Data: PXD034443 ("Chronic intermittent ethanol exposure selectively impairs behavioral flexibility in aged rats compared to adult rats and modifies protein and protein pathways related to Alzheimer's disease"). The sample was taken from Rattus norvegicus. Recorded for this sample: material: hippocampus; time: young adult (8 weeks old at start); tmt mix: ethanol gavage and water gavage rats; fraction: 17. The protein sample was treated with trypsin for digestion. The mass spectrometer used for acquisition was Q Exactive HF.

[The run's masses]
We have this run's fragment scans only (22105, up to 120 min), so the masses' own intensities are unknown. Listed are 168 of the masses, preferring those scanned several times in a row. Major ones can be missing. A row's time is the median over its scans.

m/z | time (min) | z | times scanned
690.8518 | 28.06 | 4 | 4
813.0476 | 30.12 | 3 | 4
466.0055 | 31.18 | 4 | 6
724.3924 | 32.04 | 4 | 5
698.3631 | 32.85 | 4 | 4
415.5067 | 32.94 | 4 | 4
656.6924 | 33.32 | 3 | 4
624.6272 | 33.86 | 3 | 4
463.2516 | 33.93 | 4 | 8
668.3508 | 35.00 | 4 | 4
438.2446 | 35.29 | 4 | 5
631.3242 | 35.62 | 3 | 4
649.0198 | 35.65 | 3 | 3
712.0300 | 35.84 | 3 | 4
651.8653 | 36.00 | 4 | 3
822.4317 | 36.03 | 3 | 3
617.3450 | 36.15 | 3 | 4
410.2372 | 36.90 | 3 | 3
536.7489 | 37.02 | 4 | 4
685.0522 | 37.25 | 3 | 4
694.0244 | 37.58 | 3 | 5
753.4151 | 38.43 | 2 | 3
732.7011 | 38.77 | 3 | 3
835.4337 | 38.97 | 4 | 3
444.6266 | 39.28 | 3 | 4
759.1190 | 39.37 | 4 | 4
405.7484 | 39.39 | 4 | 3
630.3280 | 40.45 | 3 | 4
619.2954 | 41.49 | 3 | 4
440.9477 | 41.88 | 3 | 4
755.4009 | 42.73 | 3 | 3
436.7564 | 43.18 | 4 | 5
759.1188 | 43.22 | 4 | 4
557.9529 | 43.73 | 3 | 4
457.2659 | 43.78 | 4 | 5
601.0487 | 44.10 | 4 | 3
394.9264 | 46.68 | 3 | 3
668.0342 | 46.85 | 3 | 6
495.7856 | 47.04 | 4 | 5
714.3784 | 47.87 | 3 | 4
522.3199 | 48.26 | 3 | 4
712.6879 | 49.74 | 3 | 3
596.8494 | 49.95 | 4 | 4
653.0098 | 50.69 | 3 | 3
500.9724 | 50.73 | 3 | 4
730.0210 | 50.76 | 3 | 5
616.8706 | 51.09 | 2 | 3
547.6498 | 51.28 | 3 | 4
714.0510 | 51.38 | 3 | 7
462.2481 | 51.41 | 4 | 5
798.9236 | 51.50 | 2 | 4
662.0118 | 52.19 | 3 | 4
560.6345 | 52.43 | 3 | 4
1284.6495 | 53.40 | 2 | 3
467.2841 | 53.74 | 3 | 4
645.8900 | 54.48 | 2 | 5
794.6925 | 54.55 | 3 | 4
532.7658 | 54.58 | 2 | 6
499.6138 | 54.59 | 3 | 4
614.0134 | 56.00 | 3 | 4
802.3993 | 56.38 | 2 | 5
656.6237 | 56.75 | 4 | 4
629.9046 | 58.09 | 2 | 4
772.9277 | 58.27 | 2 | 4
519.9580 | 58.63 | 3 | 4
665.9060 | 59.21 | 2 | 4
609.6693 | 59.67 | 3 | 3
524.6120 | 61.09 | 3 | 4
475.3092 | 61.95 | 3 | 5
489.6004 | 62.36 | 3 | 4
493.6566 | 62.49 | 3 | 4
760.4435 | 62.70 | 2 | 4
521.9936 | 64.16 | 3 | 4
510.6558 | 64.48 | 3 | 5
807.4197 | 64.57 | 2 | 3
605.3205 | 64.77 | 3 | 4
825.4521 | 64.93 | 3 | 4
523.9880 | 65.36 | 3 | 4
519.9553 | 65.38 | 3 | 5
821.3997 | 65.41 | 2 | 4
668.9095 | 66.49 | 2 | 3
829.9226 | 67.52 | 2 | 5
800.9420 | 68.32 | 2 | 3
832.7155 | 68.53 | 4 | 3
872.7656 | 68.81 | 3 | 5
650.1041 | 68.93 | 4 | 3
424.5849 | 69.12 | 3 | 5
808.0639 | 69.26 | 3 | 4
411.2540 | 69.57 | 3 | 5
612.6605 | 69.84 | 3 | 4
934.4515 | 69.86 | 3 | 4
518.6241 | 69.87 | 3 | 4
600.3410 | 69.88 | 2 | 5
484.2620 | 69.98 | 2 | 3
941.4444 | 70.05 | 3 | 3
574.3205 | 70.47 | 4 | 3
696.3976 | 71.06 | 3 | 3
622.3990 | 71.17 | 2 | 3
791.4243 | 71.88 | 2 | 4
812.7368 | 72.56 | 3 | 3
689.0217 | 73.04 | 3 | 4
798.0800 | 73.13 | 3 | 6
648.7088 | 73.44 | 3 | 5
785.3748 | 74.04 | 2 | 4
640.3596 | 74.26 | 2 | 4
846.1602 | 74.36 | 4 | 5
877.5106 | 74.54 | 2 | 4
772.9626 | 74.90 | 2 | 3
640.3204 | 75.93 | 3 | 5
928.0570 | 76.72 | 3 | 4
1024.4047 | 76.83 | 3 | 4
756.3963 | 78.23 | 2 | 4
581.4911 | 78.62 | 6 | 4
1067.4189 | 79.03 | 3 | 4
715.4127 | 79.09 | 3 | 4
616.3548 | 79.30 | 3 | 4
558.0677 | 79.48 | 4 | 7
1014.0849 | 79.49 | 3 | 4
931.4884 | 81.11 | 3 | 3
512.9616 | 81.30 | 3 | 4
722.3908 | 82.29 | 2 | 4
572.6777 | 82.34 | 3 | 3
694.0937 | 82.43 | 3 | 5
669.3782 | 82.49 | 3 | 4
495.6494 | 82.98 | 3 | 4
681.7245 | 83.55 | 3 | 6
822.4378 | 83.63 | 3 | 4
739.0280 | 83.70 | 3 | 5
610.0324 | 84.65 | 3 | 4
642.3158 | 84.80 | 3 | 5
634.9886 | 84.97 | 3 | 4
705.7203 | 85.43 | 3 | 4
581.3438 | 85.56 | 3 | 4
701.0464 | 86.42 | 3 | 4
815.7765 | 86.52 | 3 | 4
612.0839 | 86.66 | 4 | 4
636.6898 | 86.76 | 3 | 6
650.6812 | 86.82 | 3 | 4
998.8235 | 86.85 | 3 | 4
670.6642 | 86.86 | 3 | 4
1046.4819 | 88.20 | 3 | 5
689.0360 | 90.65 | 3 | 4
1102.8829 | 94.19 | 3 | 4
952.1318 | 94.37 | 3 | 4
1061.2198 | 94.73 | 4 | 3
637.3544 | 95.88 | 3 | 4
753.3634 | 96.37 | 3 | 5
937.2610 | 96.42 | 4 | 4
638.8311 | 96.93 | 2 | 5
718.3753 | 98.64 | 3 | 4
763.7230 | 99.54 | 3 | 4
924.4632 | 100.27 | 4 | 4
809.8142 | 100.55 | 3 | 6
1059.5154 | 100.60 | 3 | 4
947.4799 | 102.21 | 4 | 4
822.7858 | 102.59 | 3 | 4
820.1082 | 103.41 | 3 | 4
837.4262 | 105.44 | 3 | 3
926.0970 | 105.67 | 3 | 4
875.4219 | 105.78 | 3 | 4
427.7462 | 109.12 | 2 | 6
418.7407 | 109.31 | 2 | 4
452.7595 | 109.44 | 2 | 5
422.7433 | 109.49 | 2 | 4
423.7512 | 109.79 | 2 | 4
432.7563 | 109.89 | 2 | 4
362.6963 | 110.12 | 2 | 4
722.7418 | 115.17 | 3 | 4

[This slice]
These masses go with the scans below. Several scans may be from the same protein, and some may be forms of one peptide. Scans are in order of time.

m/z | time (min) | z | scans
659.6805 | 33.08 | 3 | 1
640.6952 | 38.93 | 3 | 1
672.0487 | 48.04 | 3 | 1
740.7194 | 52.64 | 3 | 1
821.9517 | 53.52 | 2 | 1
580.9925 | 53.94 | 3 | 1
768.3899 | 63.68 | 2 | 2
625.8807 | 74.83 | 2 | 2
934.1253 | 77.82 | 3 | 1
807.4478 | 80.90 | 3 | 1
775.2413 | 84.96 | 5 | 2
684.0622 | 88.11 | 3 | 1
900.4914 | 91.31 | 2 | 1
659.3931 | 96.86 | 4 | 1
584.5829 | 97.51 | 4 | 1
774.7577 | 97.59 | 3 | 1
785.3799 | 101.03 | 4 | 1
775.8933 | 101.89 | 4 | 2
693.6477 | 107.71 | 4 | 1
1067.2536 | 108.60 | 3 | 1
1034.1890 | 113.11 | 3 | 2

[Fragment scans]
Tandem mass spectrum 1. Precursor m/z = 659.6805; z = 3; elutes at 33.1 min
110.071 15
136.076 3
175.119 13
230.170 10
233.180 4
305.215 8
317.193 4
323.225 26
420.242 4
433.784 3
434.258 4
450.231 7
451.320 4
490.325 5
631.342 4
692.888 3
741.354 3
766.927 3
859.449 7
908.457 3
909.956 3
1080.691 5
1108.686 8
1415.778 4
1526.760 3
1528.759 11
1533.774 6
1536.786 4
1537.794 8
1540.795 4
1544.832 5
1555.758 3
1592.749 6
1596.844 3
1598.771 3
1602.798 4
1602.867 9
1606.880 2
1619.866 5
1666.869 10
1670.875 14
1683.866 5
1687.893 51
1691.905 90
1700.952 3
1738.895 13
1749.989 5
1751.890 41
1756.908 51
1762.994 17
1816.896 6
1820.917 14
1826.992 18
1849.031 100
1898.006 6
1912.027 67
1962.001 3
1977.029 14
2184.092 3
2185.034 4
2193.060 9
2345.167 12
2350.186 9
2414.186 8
What it could be:
1. [+304.2071]-EK[+304.2071]LEM[+15.9949]EM[+15.9949]EAAR (confidence 90%)
Source protein: Non-POU domain-containing octamer-binding protein (Nono, Q5FVM4)
Interpreted peaks: 175.12 -> y1 | 305.22 -> whole tag | 317.19 -> y3 | 433.78 -> b2^2 | 434.26 -> b1 | 490.33 -> b3^2 | 692.89 -> b6^2 | 1080.69 -> a4 | 1108.69 -> b4 | 1526.76 -> y10-NH3 | 1596.84 -> b8-CH4SO | 1977.03 -> parent

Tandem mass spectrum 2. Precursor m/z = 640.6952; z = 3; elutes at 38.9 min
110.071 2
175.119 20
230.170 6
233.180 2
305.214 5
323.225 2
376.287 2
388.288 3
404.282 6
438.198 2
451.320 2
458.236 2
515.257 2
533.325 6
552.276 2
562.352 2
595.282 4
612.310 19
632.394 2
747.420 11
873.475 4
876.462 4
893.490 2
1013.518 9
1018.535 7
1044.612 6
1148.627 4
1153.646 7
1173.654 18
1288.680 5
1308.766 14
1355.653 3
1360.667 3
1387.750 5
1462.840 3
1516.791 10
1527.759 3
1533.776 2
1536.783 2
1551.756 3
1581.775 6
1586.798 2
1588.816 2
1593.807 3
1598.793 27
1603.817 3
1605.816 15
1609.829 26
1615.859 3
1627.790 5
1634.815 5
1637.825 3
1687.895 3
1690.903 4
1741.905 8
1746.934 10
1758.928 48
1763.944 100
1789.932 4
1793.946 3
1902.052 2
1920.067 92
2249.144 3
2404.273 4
What it could be:
1. [+304.2071]-VEVDEK[+304.2071]PGPADR (confidence 99%)
Source protein: Rho guanine nucleotide exchange factor 1 (Arhgef1, Q9Z1I6)
Interpreted peaks: 175.12 -> y1 | 305.21 -> whole tag | 376.29 -> a1 | 404.28 -> b1 | 438.20 -> int(PGPAD) | 458.24 -> y4 | 515.26 -> y5 | 533.33 -> b2 | 595.28 -> y6-NH3 | 612.31 -> y6 | 632.39 -> b3 | 747.42 -> b4 | 873.48 -> b11^2 | 876.46 -> b5 | 1044.61 -> y7 | 1173.65 -> y8 | 1288.68 -> y9 | 1308.77 -> b6 | 1387.75 -> y10 | 1462.84 -> b8 | 1516.79 -> y11 | 1920.07 -> parent

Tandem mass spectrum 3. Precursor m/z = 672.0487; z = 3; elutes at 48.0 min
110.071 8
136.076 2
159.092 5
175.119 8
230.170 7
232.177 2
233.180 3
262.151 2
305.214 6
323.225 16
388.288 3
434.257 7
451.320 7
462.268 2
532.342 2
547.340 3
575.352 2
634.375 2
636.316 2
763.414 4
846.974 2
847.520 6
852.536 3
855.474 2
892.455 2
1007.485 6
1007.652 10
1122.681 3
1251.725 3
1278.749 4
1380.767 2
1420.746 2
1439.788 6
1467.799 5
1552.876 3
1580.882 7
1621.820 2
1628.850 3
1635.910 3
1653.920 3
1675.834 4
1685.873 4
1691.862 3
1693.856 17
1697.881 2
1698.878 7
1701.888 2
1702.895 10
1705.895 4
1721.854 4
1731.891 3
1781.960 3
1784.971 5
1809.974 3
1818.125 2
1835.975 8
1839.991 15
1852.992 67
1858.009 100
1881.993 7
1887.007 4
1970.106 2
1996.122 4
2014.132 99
What it could be:
1. [+304.2071]-ELSEEDK[+304.2071]LTVSR (confidence 99%)
Source protein: ATP synthase F(1) complex catalytic subunit beta, mitochondrial (Atp5f1b, P10719)
Interpreted peaks: 175.12 -> y1 | 262.15 -> y2 | 305.21 -> whole tag | 434.26 -> b1 | 462.27 -> y4 | 547.34 -> b2 | 575.35 -> y5 | 634.38 -> b3 | 763.41 -> b4 | 892.46 -> b5 | 1007.49 -> b6 | 1007.65 -> y6 | 1122.68 -> y7 | 1251.73 -> y8 | 1380.77 -> y9 | 1439.79 -> b7 | 1467.80 -> y10 | 1552.88 -> b8 | 1580.88 -> y11 | 1635.91 -> b9-H2O | 1653.92 -> b9 | 2014.13 -> parent

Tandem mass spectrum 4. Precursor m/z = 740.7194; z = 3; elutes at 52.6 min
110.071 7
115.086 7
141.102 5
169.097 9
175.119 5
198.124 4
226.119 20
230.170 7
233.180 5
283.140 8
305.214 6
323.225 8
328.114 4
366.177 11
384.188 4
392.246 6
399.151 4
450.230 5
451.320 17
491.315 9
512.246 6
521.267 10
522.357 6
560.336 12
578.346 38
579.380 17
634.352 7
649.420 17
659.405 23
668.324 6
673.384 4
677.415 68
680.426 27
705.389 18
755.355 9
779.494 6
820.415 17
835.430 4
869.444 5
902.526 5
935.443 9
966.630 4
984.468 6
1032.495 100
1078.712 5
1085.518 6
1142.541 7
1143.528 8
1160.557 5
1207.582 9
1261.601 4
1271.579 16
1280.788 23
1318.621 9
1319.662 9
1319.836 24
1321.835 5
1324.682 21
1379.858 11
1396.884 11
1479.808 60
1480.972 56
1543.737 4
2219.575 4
What it could be:
1. [+304.2071]-SVSVPQGTQPDDALASTSR (confidence 99%)
Source protein: PNMA family member 8A (Pnma8a, A0ABK0LV36)
Interpreted peaks: 175.12 -> y1 | 198.12 -> int(PQ-CO) | 226.12 -> int(PQ) | 283.14 -> int(PQG) | 305.21 -> whole tag | 328.11 -> int(PDD) | 384.19 -> int(PQGT) | 392.25 -> b1 | 399.15 -> int(PDDA) | 450.23 -> y4 | 491.32 -> b2 | 512.25 -> int(PQGTQ) | 521.27 -> y5 | 560.34 -> b3-H2O | 578.35 -> b3 | 634.35 -> y6 | 649.42 -> a4 | 659.41 -> b4-H2O | 677.42 -> b4 | 705.39 -> y7 | 820.42 -> y8 | 902.53 -> b6 | 935.44 -> y9 | 1032.50 -> y10 | 1142.54 -> y11-H2O | 1143.53 -> y11-NH3 | 1160.56 -> y11 | 1261.60 -> y12 | 1318.62 -> y13 | 1543.74 -> y15

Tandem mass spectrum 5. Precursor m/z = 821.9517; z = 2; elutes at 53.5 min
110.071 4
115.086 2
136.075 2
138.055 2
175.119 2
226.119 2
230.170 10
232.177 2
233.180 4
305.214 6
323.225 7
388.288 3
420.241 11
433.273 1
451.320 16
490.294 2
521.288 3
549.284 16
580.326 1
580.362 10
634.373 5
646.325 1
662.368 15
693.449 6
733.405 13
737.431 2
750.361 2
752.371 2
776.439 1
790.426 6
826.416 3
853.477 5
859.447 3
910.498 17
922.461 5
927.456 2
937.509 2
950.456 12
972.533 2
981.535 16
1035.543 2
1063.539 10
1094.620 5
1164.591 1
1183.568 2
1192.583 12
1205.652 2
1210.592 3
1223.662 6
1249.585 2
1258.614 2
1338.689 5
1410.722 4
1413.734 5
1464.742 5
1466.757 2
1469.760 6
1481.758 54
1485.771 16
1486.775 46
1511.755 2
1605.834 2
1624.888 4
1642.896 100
What it could be:
1. [+304.2071]-DEIAGC[+57.0215]IEK[+304.2071] (confidence 99%)
Source protein: 26S proteasome non-ATPase regulatory subunit 8 (Psmd8, F1LMQ3)
Interpreted peaks: 305.21 -> whole tag | 420.24 -> b1 | 451.32 -> y1 | 521.29 -> a2 | 549.28 -> b2 | 580.36 -> y2 | 634.37 -> a3 | 662.37 -> b3 | 693.45 -> y3 | 733.41 -> b4 | 790.43 -> b5 | 853.48 -> y4 | 910.50 -> y5 | 922.46 -> a6 | 950.46 -> b6 | 981.54 -> y6 | 1035.54 -> a7 | 1063.54 -> b7 | 1094.62 -> y7 | 1164.59 -> a8 | 1192.58 -> b8 | 1205.65 -> y8-H2O | 1223.66 -> y8 | 1642.90 -> parent

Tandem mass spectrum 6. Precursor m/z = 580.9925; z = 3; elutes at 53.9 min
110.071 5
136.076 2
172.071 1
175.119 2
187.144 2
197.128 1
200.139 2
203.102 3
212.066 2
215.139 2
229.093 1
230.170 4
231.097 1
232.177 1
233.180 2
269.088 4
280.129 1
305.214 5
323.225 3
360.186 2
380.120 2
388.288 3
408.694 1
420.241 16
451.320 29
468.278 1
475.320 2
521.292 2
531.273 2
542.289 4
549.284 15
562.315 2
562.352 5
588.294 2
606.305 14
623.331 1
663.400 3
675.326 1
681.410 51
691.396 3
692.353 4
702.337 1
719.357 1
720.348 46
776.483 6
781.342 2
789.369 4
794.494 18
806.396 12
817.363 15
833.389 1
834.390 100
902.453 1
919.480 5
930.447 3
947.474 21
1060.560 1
What it could be:
1. [+304.2071]-DEGNNLLTEK[+304.2071] (confidence 99%)
Source protein: SPARC (Sparc, P16975)
Interpreted peaks: 172.07 -> int(GN) | 187.14 -> int(LT-CO) | 197.13 -> int(LT-H2O) | 203.10 -> int(TE-CO) | 215.14 -> int(LT) | 229.09 -> int(NN) | 231.10 -> int(TE) | 305.21 -> whole tag | 420.24 -> b1 | 451.32 -> y1 | 521.29 -> a2 | 531.27 -> b2-H2O | 549.28 -> b2 | 562.35 -> y2-H2O | 588.29 -> b3-H2O | 606.31 -> b3 | 663.40 -> y3-H2O | 681.41 -> y3 | 692.35 -> a4 | 702.34 -> b4-H2O | 720.35 -> b4 | 776.48 -> y4-H2O | 794.49 -> y4 | 806.40 -> a5 | 817.36 -> b5-NH3 | 834.39 -> b5 | 919.48 -> a6 | 930.45 -> b6-NH3 | 947.47 -> b6 | 1060.56 -> b7

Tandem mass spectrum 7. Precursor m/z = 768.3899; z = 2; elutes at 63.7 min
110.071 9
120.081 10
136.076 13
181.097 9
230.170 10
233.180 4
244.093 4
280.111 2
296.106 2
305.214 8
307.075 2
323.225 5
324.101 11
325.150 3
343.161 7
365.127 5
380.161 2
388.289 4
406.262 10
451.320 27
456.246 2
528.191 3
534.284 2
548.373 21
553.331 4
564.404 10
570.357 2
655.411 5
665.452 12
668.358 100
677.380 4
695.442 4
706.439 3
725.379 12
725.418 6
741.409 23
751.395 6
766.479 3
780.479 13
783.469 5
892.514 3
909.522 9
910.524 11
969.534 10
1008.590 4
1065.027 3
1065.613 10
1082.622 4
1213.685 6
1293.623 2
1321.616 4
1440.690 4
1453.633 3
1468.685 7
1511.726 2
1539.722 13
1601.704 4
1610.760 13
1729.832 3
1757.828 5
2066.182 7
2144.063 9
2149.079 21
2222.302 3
What it could be:
1. YC[+57.0215]FGVEDTLK[+304.2071] (confidence 99%)
Source protein: Eukaryotic peptide chain release factor subunit 1 (Etf1, Q5U2Q7)
Interpreted peaks: 120.08 -> Imm-F | 136.08 -> Imm-Y | 296.11 -> a2 | 305.21 -> whole tag | 324.10 -> b2 | 365.13 -> int(C[+57.0215]FG) | 451.32 -> y1 | 528.19 -> b4 | 564.40 -> y2 | 665.45 -> y3 | 780.48 -> y4 | 909.52 -> y5 | 1008.59 -> y6 | 1065.61 -> y7

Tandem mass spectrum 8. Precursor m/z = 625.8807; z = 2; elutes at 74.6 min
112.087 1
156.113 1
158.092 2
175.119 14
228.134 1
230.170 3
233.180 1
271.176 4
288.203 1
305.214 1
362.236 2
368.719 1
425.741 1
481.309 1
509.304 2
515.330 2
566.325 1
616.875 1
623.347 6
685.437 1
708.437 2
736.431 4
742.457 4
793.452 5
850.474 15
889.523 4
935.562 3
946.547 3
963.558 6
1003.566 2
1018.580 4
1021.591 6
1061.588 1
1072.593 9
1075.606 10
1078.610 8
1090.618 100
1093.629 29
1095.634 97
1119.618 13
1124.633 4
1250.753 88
What it could be:
1. [+304.2071]-GFGGIGGILR (confidence 99%)
Source protein: Eukaryotic peptide chain release factor subunit 1 (Etf1, Q5U2Q7)
Interpreted peaks: 112.09 -> Imm-R-NH3 | 158.09 -> y1-NH3 | 175.12 -> y1 | 271.18 -> y2-NH3 | 288.20 -> y2 | 305.21 -> whole tag | 362.24 -> b1 | 481.31 -> a2 | 509.30 -> b2 | 515.33 -> y5 | 566.33 -> b3 | 616.88 -> parent-H2O^2 | 623.35 -> b4 | 685.44 -> y7 | 708.44 -> a5 | 736.43 -> b5 | 742.46 -> y8 | 793.45 -> b6 | 850.47 -> b7 | 889.52 -> y9 | 935.56 -> a8 | 963.56 -> b8 | 1250.75 -> parent

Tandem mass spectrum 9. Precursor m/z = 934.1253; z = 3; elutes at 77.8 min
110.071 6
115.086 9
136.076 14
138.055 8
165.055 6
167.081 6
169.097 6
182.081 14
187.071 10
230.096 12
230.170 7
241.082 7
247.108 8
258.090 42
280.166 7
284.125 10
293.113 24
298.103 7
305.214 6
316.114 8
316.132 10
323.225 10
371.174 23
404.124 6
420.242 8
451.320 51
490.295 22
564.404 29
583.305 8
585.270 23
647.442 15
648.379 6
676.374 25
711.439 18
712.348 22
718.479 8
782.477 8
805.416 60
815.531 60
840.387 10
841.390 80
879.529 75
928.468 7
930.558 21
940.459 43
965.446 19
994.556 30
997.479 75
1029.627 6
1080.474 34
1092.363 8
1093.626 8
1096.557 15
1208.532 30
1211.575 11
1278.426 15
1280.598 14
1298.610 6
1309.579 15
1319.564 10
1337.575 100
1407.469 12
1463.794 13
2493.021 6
What it could be:
1. [+304.2071]-GQWEC[+57.0215]DQEPC[+57.0215]LVDPAM[+15.9949]IK[+304.2071] (confidence 99%)
Source protein: Tubulointerstitial nephritis antigen-like (Tinagl1, Q9EQT5)
Interpreted peaks: 169.10 -> int(PA) | 230.10 -> int(PC[+57.0215]-CO) | 258.09 -> int(PC[+57.0215]) | 284.13 -> int(DPA) | 305.21 -> whole tag | 316.13 -> int(WE) | 371.17 -> int(PC[+57.0215]L) | 404.12 -> int(C[+57.0215]DQ) | 451.32 -> y1 | 490.30 -> b2 | 564.40 -> y2 | 585.27 -> int(PC[+57.0215]LVD) | 647.44 -> y3-CH4SO | 648.38 -> a3 | 676.37 -> b3 | 711.44 -> y3 | 718.48 -> y4-CH4SO | 782.48 -> y4 | 805.42 -> b4 | 815.53 -> y5-CH4SO | 879.53 -> y5 | 930.56 -> y6-CH4SO | 965.45 -> b5 | 994.56 -> y6 | 1029.63 -> y7-CH4SO | 1080.47 -> b6 | 1093.63 -> y7 | 1208.53 -> b7 | 1309.58 -> a8 | 1319.56 -> b8-H2O | 1337.58 -> b8 | 1463.79 -> y10

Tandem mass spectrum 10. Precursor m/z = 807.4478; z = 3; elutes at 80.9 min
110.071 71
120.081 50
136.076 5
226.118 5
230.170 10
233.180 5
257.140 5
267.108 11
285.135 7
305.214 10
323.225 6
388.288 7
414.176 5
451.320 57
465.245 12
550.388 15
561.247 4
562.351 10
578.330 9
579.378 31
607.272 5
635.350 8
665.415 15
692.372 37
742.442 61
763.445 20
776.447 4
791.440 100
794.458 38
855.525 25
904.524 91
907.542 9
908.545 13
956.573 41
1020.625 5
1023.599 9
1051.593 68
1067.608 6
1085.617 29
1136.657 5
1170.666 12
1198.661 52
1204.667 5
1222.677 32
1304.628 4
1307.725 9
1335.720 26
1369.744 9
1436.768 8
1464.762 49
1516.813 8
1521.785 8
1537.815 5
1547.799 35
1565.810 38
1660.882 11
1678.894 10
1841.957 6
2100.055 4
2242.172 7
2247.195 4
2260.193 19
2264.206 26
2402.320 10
What it could be:
1. [+304.2071]-C[+57.0215]IGGVIFFHETLYQK[+304.2071] (confidence 99%)
Source protein: Fructose-bisphosphate aldolase C (Aldoc, P09117)
Interpreted peaks: 110.07 -> Imm-H | 120.08 -> Imm-F | 136.08 -> Imm-Y | 257.14 -> int(FH-CO) | 267.11 -> int(HE) | 285.14 -> int(FH) | 305.21 -> whole tag | 414.18 -> int(FHE) | 451.32 -> y1 | 465.25 -> b1 | 561.25 -> int(FFHE) | 562.35 -> y2-NH3 | 578.33 -> b2 | 579.38 -> y2 | 635.35 -> b3 | 692.37 -> b4 | 742.44 -> y3 | 763.45 -> a5 | 791.44 -> b5 | 855.53 -> y4 | 904.52 -> b6 | 956.57 -> y5 | 1023.60 -> a7 | 1051.59 -> b7 | 1067.61 -> y6-H2O | 1085.62 -> y6 | 1170.67 -> a8 | 1198.66 -> b8 | 1204.67 -> y7-H2O | 1222.68 -> y7 | 1307.73 -> a9 | 1335.72 -> b9 | 1369.74 -> y8 | 1436.77 -> a10 | 1464.76 -> b10 | 1516.81 -> y9 | 1537.82 -> a11 | 1547.80 -> b11-H2O | 1565.81 -> b11 | 1660.88 -> b12-H2O | 1678.89 -> b12 | 1841.96 -> b13

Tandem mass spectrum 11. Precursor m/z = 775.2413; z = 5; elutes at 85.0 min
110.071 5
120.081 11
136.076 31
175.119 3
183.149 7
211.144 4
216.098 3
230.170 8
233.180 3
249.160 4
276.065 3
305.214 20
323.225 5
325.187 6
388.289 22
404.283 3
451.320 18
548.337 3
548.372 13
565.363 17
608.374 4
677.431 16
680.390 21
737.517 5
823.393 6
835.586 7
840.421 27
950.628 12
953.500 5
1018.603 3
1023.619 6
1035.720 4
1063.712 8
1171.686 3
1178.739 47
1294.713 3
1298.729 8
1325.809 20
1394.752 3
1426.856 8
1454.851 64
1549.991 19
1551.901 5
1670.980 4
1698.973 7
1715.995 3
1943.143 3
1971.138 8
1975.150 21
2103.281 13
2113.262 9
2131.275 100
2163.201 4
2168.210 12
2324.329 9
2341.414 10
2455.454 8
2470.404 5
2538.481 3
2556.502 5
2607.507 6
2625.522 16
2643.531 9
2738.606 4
What it could be:
1. [+304.2071]-K[+304.2071]VNIDFEPFK[+304.2071]PINTSLYLC[+57.0215]DNK[+304.2071] (confidence 99%)
Source protein: Eukaryotic peptide chain release factor subunit 1 (Etf1, Q5U2Q7)
Interpreted peaks: 120.08 -> Imm-F | 136.08 -> Imm-Y | 183.15 -> int(PI-CO) | 211.14 -> int(PI) | 216.10 -> int(NT) | 276.07 -> int(C[+57.0215]D) | 305.21 -> whole tag | 325.19 -> int(PIN) | 451.32 -> y1 | 548.34 -> y2-NH3 | 565.36 -> y2 | 677.43 -> int(PFK[+304.2071]) | 680.39 -> y3 | 737.52 -> b1 | 823.39 -> y4-NH3 | 840.42 -> y4 | 950.63 -> b3 | 953.50 -> y5 | 1035.72 -> a4 | 1063.71 -> b4 | 1178.74 -> b5 | 1325.81 -> b6 | 1426.86 -> a7 | 1454.85 -> b7 | 1551.90 -> b8 | 1670.98 -> a9 | 1698.97 -> b9 | 2103.28 -> a10 | 2113.26 -> b10-H2O | 2131.28 -> b10 | 2341.41 -> b12 | 2455.45 -> b13 | 2538.48 -> b14-H2O | 2556.50 -> b14 | 2625.52 -> b15-H2O | 2643.53 -> b15 | 2738.61 -> b16-H2O

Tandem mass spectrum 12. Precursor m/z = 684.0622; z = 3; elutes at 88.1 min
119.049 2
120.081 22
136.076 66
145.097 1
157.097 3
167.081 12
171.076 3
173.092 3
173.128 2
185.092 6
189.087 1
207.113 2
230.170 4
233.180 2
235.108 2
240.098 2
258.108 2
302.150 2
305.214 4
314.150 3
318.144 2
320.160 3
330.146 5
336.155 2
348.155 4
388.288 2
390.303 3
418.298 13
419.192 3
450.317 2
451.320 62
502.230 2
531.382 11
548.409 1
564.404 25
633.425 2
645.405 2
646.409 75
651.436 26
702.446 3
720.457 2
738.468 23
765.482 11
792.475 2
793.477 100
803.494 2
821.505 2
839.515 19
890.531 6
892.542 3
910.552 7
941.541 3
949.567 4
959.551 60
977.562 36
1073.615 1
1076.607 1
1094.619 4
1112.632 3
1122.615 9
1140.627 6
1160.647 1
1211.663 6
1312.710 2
What it could be:
1. [+304.2071]-LIDFPSYATSSIK[+304.2071] (confidence 99%)
Source protein: NADH-ubiquinone oxidoreductase chain 5 (Mt-nd5, P11661)
Interpreted peaks: 120.08 -> Imm-F | 136.08 -> Imm-Y | 145.10 -> int(AT-CO) | 157.10 -> int(PS-CO) | 167.08 -> int(PS-H2O) | 171.08 -> int(TS-H2O) | 173.09 -> int(AT) | 185.09 -> int(PS) | 189.09 -> int(TS) | 207.11 -> int(YA-CO) | 235.11 -> int(YA) | 305.21 -> whole tag | 318.14 -> int(YAT-H2O) | 330.15 -> int(PSY-H2O) | 336.16 -> int(YAT) | 348.16 -> int(PSY) | 390.30 -> a1 | 418.30 -> b1 | 419.19 -> int(PSYA) | 451.32 -> y1 | 531.38 -> b2 | 564.40 -> y2 | 633.43 -> y3-H2O | 646.41 -> b3 | 651.44 -> y3 | 720.46 -> y4-H2O | 738.47 -> y4 | 765.48 -> a4 | 793.48 -> b4 | 821.51 -> y5-H2O | 839.52 -> y5 | 890.53 -> b5 | 892.54 -> y6-H2O | 910.55 -> y6 | 949.57 -> a6 | 959.55 -> b6-H2O | 977.56 -> b6 | 1073.62 -> y7 | 1112.63 -> a7 | 1122.62 -> b7-H2O | 1140.63 -> b7 | 1160.65 -> y8 | 1211.66 -> b8 | 1312.71 -> b9

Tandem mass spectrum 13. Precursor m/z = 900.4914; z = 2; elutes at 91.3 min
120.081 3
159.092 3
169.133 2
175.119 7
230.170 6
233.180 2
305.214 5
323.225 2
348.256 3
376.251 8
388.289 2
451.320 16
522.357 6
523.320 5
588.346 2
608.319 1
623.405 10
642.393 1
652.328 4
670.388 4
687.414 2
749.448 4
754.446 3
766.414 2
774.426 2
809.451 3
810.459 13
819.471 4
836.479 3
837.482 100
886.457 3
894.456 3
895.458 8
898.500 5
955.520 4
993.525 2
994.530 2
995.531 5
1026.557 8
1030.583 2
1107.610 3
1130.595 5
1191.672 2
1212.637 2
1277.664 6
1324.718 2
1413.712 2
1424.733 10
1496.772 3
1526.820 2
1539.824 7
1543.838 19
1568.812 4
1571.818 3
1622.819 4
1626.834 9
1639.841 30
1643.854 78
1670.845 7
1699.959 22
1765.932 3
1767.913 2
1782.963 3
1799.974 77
What it could be:
1. [+304.2071]-AFFK[+100.0160]GAWSNVLR (confidence 40%)
Source protein: ADP/ATP translocase 2 (Slc25a5, Q09073) (or a close relative), if the peptide is right
Interpreted peaks: 120.08 -> Imm-F | 159.09 -> Imm-W | 175.12 -> y1 | 305.21 -> whole tag | 348.26 -> a1 | 376.25 -> b1 | 523.32 -> b2 | 588.35 -> y5 | 642.39 -> a3 | 670.39 -> b3 | 774.43 -> y6 | 898.50 -> b4 | 955.52 -> b5 | 1026.56 -> b6 | 1130.60 -> y9 | 1212.64 -> b7 | 1277.66 -> y10 | 1413.71 -> b9 | 1424.73 -> y11 | 1799.97 -> parent

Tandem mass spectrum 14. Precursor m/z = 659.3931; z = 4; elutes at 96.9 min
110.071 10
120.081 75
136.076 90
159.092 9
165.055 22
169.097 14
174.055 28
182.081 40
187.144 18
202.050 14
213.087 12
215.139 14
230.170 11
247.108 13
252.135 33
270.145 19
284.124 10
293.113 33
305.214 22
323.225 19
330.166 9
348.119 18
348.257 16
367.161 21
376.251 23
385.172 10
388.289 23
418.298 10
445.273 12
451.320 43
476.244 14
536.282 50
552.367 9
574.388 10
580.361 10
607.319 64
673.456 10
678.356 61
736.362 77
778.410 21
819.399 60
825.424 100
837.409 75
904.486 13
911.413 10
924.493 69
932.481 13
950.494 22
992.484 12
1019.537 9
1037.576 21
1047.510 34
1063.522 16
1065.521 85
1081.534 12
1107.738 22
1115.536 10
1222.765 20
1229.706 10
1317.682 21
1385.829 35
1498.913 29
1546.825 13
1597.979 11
What it could be:
1. [+304.2071]-GMGGAFVLVLYDE[-18.0106]IK[+304.2071]K[+304.2071] (confidence 70%)
2. [+304.2071]-GMGGAFVLVLYD[-18.0106]EIK[+304.2071]K[+304.2071] (confidence 15%)
Source protein: ADP/ATP translocase 2 (Slc25a5, Q09073) (or a close relative)
Interpreted peaks, taking the likeliest candidate: 120.08 -> Imm-F | 136.08 -> Imm-Y | 305.21 -> whole tag | 451.32 -> y1 | 607.32 -> b4 | 678.36 -> b5 | 825.42 -> b6 | 924.49 -> b7 | 1037.58 -> b8 | 1107.74 -> y4 | 1222.77 -> y5 | 1385.83 -> y6 | 1498.91 -> y7 | 1597.98 -> y8

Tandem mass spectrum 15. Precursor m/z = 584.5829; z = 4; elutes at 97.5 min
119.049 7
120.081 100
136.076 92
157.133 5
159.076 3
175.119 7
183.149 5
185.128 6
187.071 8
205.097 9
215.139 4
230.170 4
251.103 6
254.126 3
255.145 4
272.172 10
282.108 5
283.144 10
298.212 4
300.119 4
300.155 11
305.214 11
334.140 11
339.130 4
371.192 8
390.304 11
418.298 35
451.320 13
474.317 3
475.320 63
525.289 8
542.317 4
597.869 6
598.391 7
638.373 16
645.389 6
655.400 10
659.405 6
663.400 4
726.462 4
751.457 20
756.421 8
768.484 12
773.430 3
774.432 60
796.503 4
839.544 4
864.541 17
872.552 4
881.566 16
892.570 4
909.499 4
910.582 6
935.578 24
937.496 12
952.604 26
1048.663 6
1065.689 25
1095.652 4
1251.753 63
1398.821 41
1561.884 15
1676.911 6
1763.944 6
What it could be:
1. [+304.2071]-LGPSDYFGEIALLLNRPR (confidence 99%)
Source protein: cAMP-dependent protein kinase type I-beta regulatory subunit (Prkar1b, P81377)
Interpreted peaks: 120.08 -> Imm-F | 136.08 -> Imm-Y | 157.13 -> int(IA-CO) | 159.08 -> int(GE-CO) | 175.12 -> y1 | 185.13 -> int(IA) | 187.07 -> int(GE) | 205.10 -> int(FG) | 255.15 -> y2-NH3 | 272.17 -> y2 | 282.11 -> int(PSD-H2O) | 298.21 -> int(IAL) | 300.12 -> int(PSD) | 300.16 -> int(GEI) | 305.21 -> whole tag | 334.14 -> int(FGE) | 371.19 -> int(GEIA) | 390.30 -> a1 | 418.30 -> b1 | 475.32 -> b2 | 525.29 -> y4-NH3 | 542.32 -> y4 | 597.87 -> y10^2 | 638.37 -> y5-NH3 | 655.40 -> y5 | 659.41 -> b4 | 751.46 -> y6-NH3 | 756.42 -> b5-H2O | 768.48 -> y6 | 774.43 -> b5 | 864.54 -> y7-NH3 | 881.57 -> y7 | 909.50 -> a6 | 935.58 -> y8-NH3 | 937.50 -> b6 | 952.60 -> y8 | 1048.66 -> y9-NH3 | 1065.69 -> y9 | 1251.75 -> y11 | 1398.82 -> y12 | 1561.88 -> y13 | 1676.91 -> y14 | 1763.94 -> y15

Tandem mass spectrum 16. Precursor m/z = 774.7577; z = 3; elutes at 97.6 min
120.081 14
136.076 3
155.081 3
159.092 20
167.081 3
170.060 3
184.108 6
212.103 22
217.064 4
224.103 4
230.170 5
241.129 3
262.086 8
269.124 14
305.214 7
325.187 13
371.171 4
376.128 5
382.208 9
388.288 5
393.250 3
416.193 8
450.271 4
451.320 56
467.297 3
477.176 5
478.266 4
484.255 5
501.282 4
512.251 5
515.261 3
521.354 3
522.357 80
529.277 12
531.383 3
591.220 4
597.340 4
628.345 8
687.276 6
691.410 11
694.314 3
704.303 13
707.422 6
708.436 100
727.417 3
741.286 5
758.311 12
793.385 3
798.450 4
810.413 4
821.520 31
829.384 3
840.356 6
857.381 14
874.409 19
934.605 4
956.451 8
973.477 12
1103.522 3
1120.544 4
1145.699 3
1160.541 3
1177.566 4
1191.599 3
What it could be:
1. M[+15.9949]NNTNLAVVFGPNLLWAK[+304.2071] (confidence 98%)
Source protein: Rho GTPase activating protein 1 (Arhgap1, A0A0G2JYR5)
Interpreted peaks: 120.08 -> Imm-F | 155.08 -> int(GP) | 159.09 -> Imm-W | 184.11 -> int(PN-CO) | 212.10 -> int(PN) | 262.09 -> b2 | 269.12 -> int(GPN) | 305.21 -> whole tag | 325.19 -> int(PNL) | 376.13 -> b3 | 382.21 -> int(GPNL) | 416.19 -> int(FGPN) | 451.32 -> y1 | 477.18 -> b4 | 522.36 -> y2 | 591.22 -> b5 | 687.28 -> b6-NH3 | 691.41 -> y3-NH3 | 704.30 -> b6 | 708.44 -> y3 | 758.31 -> b7-NH3 | 810.41 -> b8-CH4SO | 821.52 -> y4 | 857.38 -> b8-NH3 | 874.41 -> b8 | 934.61 -> y5 | 956.45 -> b9-NH3 | 973.48 -> b9 | 1103.52 -> b10-NH3 | 1120.54 -> b10 | 1145.70 -> y7 | 1160.54 -> b11-NH3 | 1177.57 -> b11

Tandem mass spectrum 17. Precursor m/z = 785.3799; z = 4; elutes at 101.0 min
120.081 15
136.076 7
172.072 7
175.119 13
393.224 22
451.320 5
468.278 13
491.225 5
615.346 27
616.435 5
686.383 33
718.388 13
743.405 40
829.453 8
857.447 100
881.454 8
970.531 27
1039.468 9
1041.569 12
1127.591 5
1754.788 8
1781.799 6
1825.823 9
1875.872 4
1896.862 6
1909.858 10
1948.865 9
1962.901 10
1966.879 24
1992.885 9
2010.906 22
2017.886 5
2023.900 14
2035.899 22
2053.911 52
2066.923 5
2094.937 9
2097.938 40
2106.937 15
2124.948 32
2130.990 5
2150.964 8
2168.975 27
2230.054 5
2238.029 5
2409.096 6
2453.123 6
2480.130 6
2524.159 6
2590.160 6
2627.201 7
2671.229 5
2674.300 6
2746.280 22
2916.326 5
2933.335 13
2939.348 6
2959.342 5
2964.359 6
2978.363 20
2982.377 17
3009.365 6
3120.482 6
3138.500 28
What it could be: unidentified

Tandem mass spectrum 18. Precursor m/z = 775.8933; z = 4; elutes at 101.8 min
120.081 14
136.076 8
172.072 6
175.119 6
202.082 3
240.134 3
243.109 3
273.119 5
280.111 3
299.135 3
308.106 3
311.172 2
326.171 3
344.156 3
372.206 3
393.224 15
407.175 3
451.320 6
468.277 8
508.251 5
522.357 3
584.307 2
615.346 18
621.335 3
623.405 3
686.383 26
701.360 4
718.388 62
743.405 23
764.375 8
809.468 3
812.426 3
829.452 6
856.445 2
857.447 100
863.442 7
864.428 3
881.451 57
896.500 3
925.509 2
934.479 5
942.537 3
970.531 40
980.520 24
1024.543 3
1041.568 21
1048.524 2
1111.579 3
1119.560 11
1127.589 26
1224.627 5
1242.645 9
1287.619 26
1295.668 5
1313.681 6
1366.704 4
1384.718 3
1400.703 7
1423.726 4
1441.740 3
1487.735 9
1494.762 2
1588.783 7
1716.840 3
What it could be:
1. [+304.2071]-YFAGNLASGGAAGATSLC[+57.0215]FVYPLDFAR (confidence 99%)
Source protein: ADP/ATP translocase 2 (Slc25a5, Q09073) (or a close relative)
Interpreted peaks: 120.08 -> Imm-F | 136.08 -> Imm-Y | 172.07 -> int(GN) | 175.12 -> y1 | 202.08 -> int(SGG) | 243.11 -> int(AGN) | 273.12 -> int(ASGG) | 280.11 -> int(C[+57.0215]F-CO) | 308.11 -> int(C[+57.0215]F) | 311.17 -> y5^2 | 326.17 -> int(PLD) | 393.22 -> y3 | 407.18 -> int(C[+57.0215]FV) | 468.28 -> b1 | 508.25 -> y4 | 615.35 -> b2 | 621.34 -> y5 | 686.38 -> b3 | 701.36 -> y6-NH3 | 718.39 -> y6 | 743.41 -> b4 | 829.45 -> a5 | 857.45 -> b5 | 863.44 -> y7-H2O | 864.43 -> y7-NH3 | 881.45 -> y7 | 942.54 -> a6 | 970.53 -> b6 | 980.52 -> y8 | 1024.54 -> b7-NH3 | 1041.57 -> b7 | 1111.58 -> b8-NH3 | 1127.59 -> y9 | 1224.63 -> b10-H2O | 1242.65 -> b10 | 1287.62 -> y10 | 1295.67 -> b11-H2O | 1313.68 -> b11 | 1366.70 -> b12-H2O | 1384.72 -> b12 | 1400.70 -> y11 | 1423.73 -> b13-H2O | 1441.74 -> b13 | 1487.74 -> y12 | 1494.76 -> b14-H2O | 1588.78 -> y13 | 1716.84 -> y15

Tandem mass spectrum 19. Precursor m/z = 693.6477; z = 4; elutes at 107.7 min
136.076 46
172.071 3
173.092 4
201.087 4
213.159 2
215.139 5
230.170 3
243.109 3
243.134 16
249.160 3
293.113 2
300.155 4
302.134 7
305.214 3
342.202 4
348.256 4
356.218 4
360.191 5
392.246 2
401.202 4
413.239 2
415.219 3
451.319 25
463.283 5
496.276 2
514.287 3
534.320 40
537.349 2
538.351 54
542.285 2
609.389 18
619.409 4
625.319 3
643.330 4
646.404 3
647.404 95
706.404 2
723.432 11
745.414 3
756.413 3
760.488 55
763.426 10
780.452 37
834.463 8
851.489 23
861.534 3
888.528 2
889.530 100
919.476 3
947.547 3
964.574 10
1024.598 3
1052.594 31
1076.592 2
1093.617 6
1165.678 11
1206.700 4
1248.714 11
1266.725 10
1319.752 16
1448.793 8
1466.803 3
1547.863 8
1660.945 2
What it could be:
1. [+304.2071]-SAAILEYLTAEVLELAGNASK[+304.2071] (confidence 99%)
Source protein: Histone H2A.Z (H2az1, P0C0S7)
Interpreted peaks: 136.08 -> Imm-Y | 172.07 -> int(GN) | 173.09 -> int(TA) | 201.09 -> int(AE) | 213.16 -> int(VL) | 215.14 -> int(LT) | 243.11 -> int(AGN) | 243.13 -> int(LE) | 293.11 -> int(EY) | 300.16 -> int(AEV) | 302.13 -> int(TAE) | 305.21 -> whole tag | 342.20 -> int(EVL) | 356.22 -> int(ILE) | 392.25 -> b1 | 401.20 -> int(TAEV) | 413.24 -> int(AEVL) | 415.22 -> int(LTAE) | 451.32 -> y1 | 463.28 -> b2 | 534.32 -> b3 | 538.35 -> y2 | 609.39 -> y3 | 619.41 -> a4 | 647.40 -> b4 | 706.40 -> y4-NH3 | 723.43 -> y4 | 760.49 -> b5 | 763.43 -> y5-NH3 | 780.45 -> y5 | 834.46 -> y6-NH3 | 851.49 -> y6 | 861.53 -> a6 | 889.53 -> b6 | 947.55 -> y7-NH3 | 964.57 -> y7 | 1024.60 -> a7 | 1052.59 -> b7 | 1076.59 -> y8-NH3 | 1093.62 -> y8 | 1165.68 -> b8 | 1206.70 -> y9 | 1248.71 -> b9-H2O | 1266.73 -> b9 | 1319.75 -> b10-H2O | 1448.79 -> b11-H2O | 1466.80 -> b11 | 1547.86 -> b12-H2O | 1660.95 -> b13-H2O

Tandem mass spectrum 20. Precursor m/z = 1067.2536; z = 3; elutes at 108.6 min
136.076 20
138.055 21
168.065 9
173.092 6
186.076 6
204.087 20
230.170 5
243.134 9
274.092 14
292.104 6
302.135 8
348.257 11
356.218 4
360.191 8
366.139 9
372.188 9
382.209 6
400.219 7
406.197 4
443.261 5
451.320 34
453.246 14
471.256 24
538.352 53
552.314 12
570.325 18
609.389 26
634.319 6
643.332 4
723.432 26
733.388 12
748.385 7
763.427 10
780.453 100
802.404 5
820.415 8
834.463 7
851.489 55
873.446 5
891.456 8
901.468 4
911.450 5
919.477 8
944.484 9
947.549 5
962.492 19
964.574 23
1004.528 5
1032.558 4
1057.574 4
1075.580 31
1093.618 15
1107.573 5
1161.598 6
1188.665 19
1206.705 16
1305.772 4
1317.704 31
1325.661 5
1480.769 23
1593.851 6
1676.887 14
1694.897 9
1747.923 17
Relative to scan 19, this peptide measures about 428.18 Da heavier. The peaks in common include scan 19's y2, y3, y4, y5, y6, y7, y8 and y9. Shifted by that mass: scan 19's b1 to 820.42 (b9 here), b2 to 891.46 (b10 here), b3 to 962.49 (b11 here), b4 to 1075.58 (b12 here), b5 to 1188.67 (b13 here).
What it could be:
1. VGATAAVYSAAILEYLTAEVLELAGNASK[+304.2071] (confidence 99%)
Source protein: Histone H2A.Z (H2az1, P0C0S7)
Interpreted peaks: 136.08 -> Imm-Y | 173.09 -> int(AT) | 243.13 -> int(LE) | 302.14 -> int(TAE) | 356.22 -> int(ILE) | 382.21 -> b5-H2O | 400.22 -> b5 | 406.20 -> int(LEY) | 443.26 -> a6 | 451.32 -> y1 | 453.25 -> b6-H2O | 471.26 -> b6 | 538.35 -> y2 | 552.31 -> b7-H2O | 570.33 -> b7 | 609.39 -> y3 | 723.43 -> y4 | 733.39 -> b8 | 763.43 -> y5-NH3 | 780.45 -> y5 | 802.40 -> b9-H2O | 820.42 -> b9 | 834.46 -> y6-NH3 | 851.49 -> y6 | 873.45 -> b10-H2O | 891.46 -> b10 | 944.48 -> b11-H2O | 947.55 -> y7-NH3 | 962.49 -> b11 | 964.57 -> y7 | 1057.57 -> b12-H2O | 1075.58 -> b12 | 1093.62 -> y8 | 1188.67 -> b13 | 1206.71 -> y9 | 1305.77 -> y10 | 1317.70 -> b14 | 1480.77 -> b15 | 1593.85 -> b16 | 1676.89 -> b17-H2O | 1694.90 -> b17 | 1747.92 -> b18-H2O

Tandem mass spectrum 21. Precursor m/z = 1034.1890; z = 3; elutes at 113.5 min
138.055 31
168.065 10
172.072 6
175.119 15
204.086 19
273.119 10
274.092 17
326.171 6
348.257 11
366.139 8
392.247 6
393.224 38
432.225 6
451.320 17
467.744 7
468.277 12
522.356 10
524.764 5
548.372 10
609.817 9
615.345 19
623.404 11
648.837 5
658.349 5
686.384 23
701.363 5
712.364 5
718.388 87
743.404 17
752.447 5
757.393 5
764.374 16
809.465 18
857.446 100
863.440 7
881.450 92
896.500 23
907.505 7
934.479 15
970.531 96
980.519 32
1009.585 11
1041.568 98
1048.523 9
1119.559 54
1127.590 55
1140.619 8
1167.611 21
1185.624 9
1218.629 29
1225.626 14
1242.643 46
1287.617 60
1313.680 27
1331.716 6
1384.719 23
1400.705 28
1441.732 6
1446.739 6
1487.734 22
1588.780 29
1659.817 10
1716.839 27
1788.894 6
Same neutral mass as scan 18, at another charge, but 12 min later. The peaks in common include scan 18's y7, y8, y9, y10, y11, y12, y13 and y15.
What it could be:
1. [+304.2071]-YFAGNLASGGAAGATSLC[+57.0215]FVYPLDFAR (confidence 99%)
Source protein: ADP/ATP translocase 2 (Slc25a5, Q09073) (or a close relative)
Interpreted peaks: 172.07 -> int(GN) | 175.12 -> y1 | 273.12 -> int(ASGG) | 326.17 -> int(PLD) | 393.22 -> y3 | 432.23 -> y7-H2O^2 | 468.28 -> b1 | 615.35 -> b2 | 686.38 -> b3 | 701.36 -> y6-NH3 | 718.39 -> y6 | 743.40 -> b4 | 857.45 -> b5 | 863.44 -> y7-H2O | 881.45 -> y7 | 970.53 -> b6 | 980.52 -> y8 | 1041.57 -> b7 | 1127.59 -> y9 | 1167.61 -> b9-H2O | 1185.62 -> b9 | 1225.63 -> b10-NH3 | 1242.64 -> b10 | 1287.62 -> y10 | 1313.68 -> b11 | 1384.72 -> b12 | 1400.71 -> y11 | 1441.73 -> b13 | 1487.73 -> y12 | 1588.78 -> y13 | 1659.82 -> y14 | 1716.84 -> y15

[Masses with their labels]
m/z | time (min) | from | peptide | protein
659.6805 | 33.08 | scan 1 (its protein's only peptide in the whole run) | [+304.2071]-EK[+304.2071]LEM[+15.9949]EM[+15.9949]EAAR | Nono (rests on one peptide)
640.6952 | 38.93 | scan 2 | [+304.2071]-VEVDEK[+304.2071]PGPADR | Arhgef1
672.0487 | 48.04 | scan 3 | [+304.2071]-ELSEEDK[+304.2071]LTVSR | Atp5f1b
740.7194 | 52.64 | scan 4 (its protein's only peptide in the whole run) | [+304.2071]-SVSVPQGTQPDDALASTSR | Pnma8a (rests on one peptide)
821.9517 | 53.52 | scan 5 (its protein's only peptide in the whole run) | [+304.2071]-DEIAGC[+57.0215]IEK[+304.2071] | Psmd8 (rests on one peptide)
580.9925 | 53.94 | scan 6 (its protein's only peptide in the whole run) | [+304.2071]-DEGNNLLTEK[+304.2071] | Sparc (rests on one peptide)
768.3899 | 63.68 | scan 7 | YC[+57.0215]FGVEDTLK[+304.2071] | Etf1
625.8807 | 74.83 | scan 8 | [+304.2071]-GFGGIGGILR | Etf1
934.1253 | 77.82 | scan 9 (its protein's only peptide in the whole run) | [+304.2071]-GQWEC[+57.0215]DQEPC[+57.0215]LVDPAM[+15.9949]IK[+304.2071] | Tinagl1 (rests on one peptide)
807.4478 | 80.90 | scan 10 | [+304.2071]-C[+57.0215]IGGVIFFHETLYQK[+304.2071] | Aldoc
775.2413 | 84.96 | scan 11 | [+304.2071]-K[+304.2071]VNIDFEPFK[+304.2071]PINTSLYLC[+57.0215]DNK[+304.2071] | Etf1
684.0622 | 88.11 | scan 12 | [+304.2071]-LIDFPSYATSSIK[+304.2071] | Mt-nd5
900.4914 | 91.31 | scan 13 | [+304.2071]-AFFK[+100.0160]GAWSNVLR (only a guess) | Slc25a5 (or a close relative), if the peptide is right
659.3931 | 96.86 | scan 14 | [+304.2071]-GMGGAFVLVLYDE[-18.0106]IK[+304.2071]K[+304.2071] (site uncertain) | Slc25a5 (or a close relative)
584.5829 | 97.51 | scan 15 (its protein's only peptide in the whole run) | [+304.2071]-LGPSDYFGEIALLLNRPR | Prkar1b (rests on one peptide)
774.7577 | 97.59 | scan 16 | M[+15.9949]NNTNLAVVFGPNLLWAK[+304.2071] | Arhgap1
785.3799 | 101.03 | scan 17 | unlabelled | -
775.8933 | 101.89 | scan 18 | [+304.2071]-YFAGNLASGGAAGATSLC[+57.0215]FVYPLDFAR | Slc25a5 (or a close relative)
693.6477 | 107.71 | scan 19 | [+304.2071]-SAAILEYLTAEVLELAGNASK[+304.2071] | H2az1
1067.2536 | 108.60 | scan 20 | VGATAAVYSAAILEYLTAEVLELAGNASK[+304.2071] | H2az1
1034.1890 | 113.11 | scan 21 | [+304.2071]-YFAGNLASGGAAGATSLC[+57.0215]FVYPLDFAR | Slc25a5 (or a close relative)

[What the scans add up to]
- Scans 7, 8 and 11: 3 peptides of Eukaryotic peptide chain release factor subunit 1 (Etf1, Q5U2Q7). These scans cover residues 109-130, 301-310 and 405-414 of its 437 residues.
- Scans 14, 18 and 21: 2 peptides of ADP/ATP translocase 2 (Slc25a5, Q09073). These scans cover residues 112-138 and 281-296 of its 298 residues. Each could also come from a close relative. Scan 13 may belong here too.
- Scans 19 and 20: 2 peptides of Histone H2A.Z (H2az1, P0C0S7). These scans cover residues 47-75 of its 128 residues.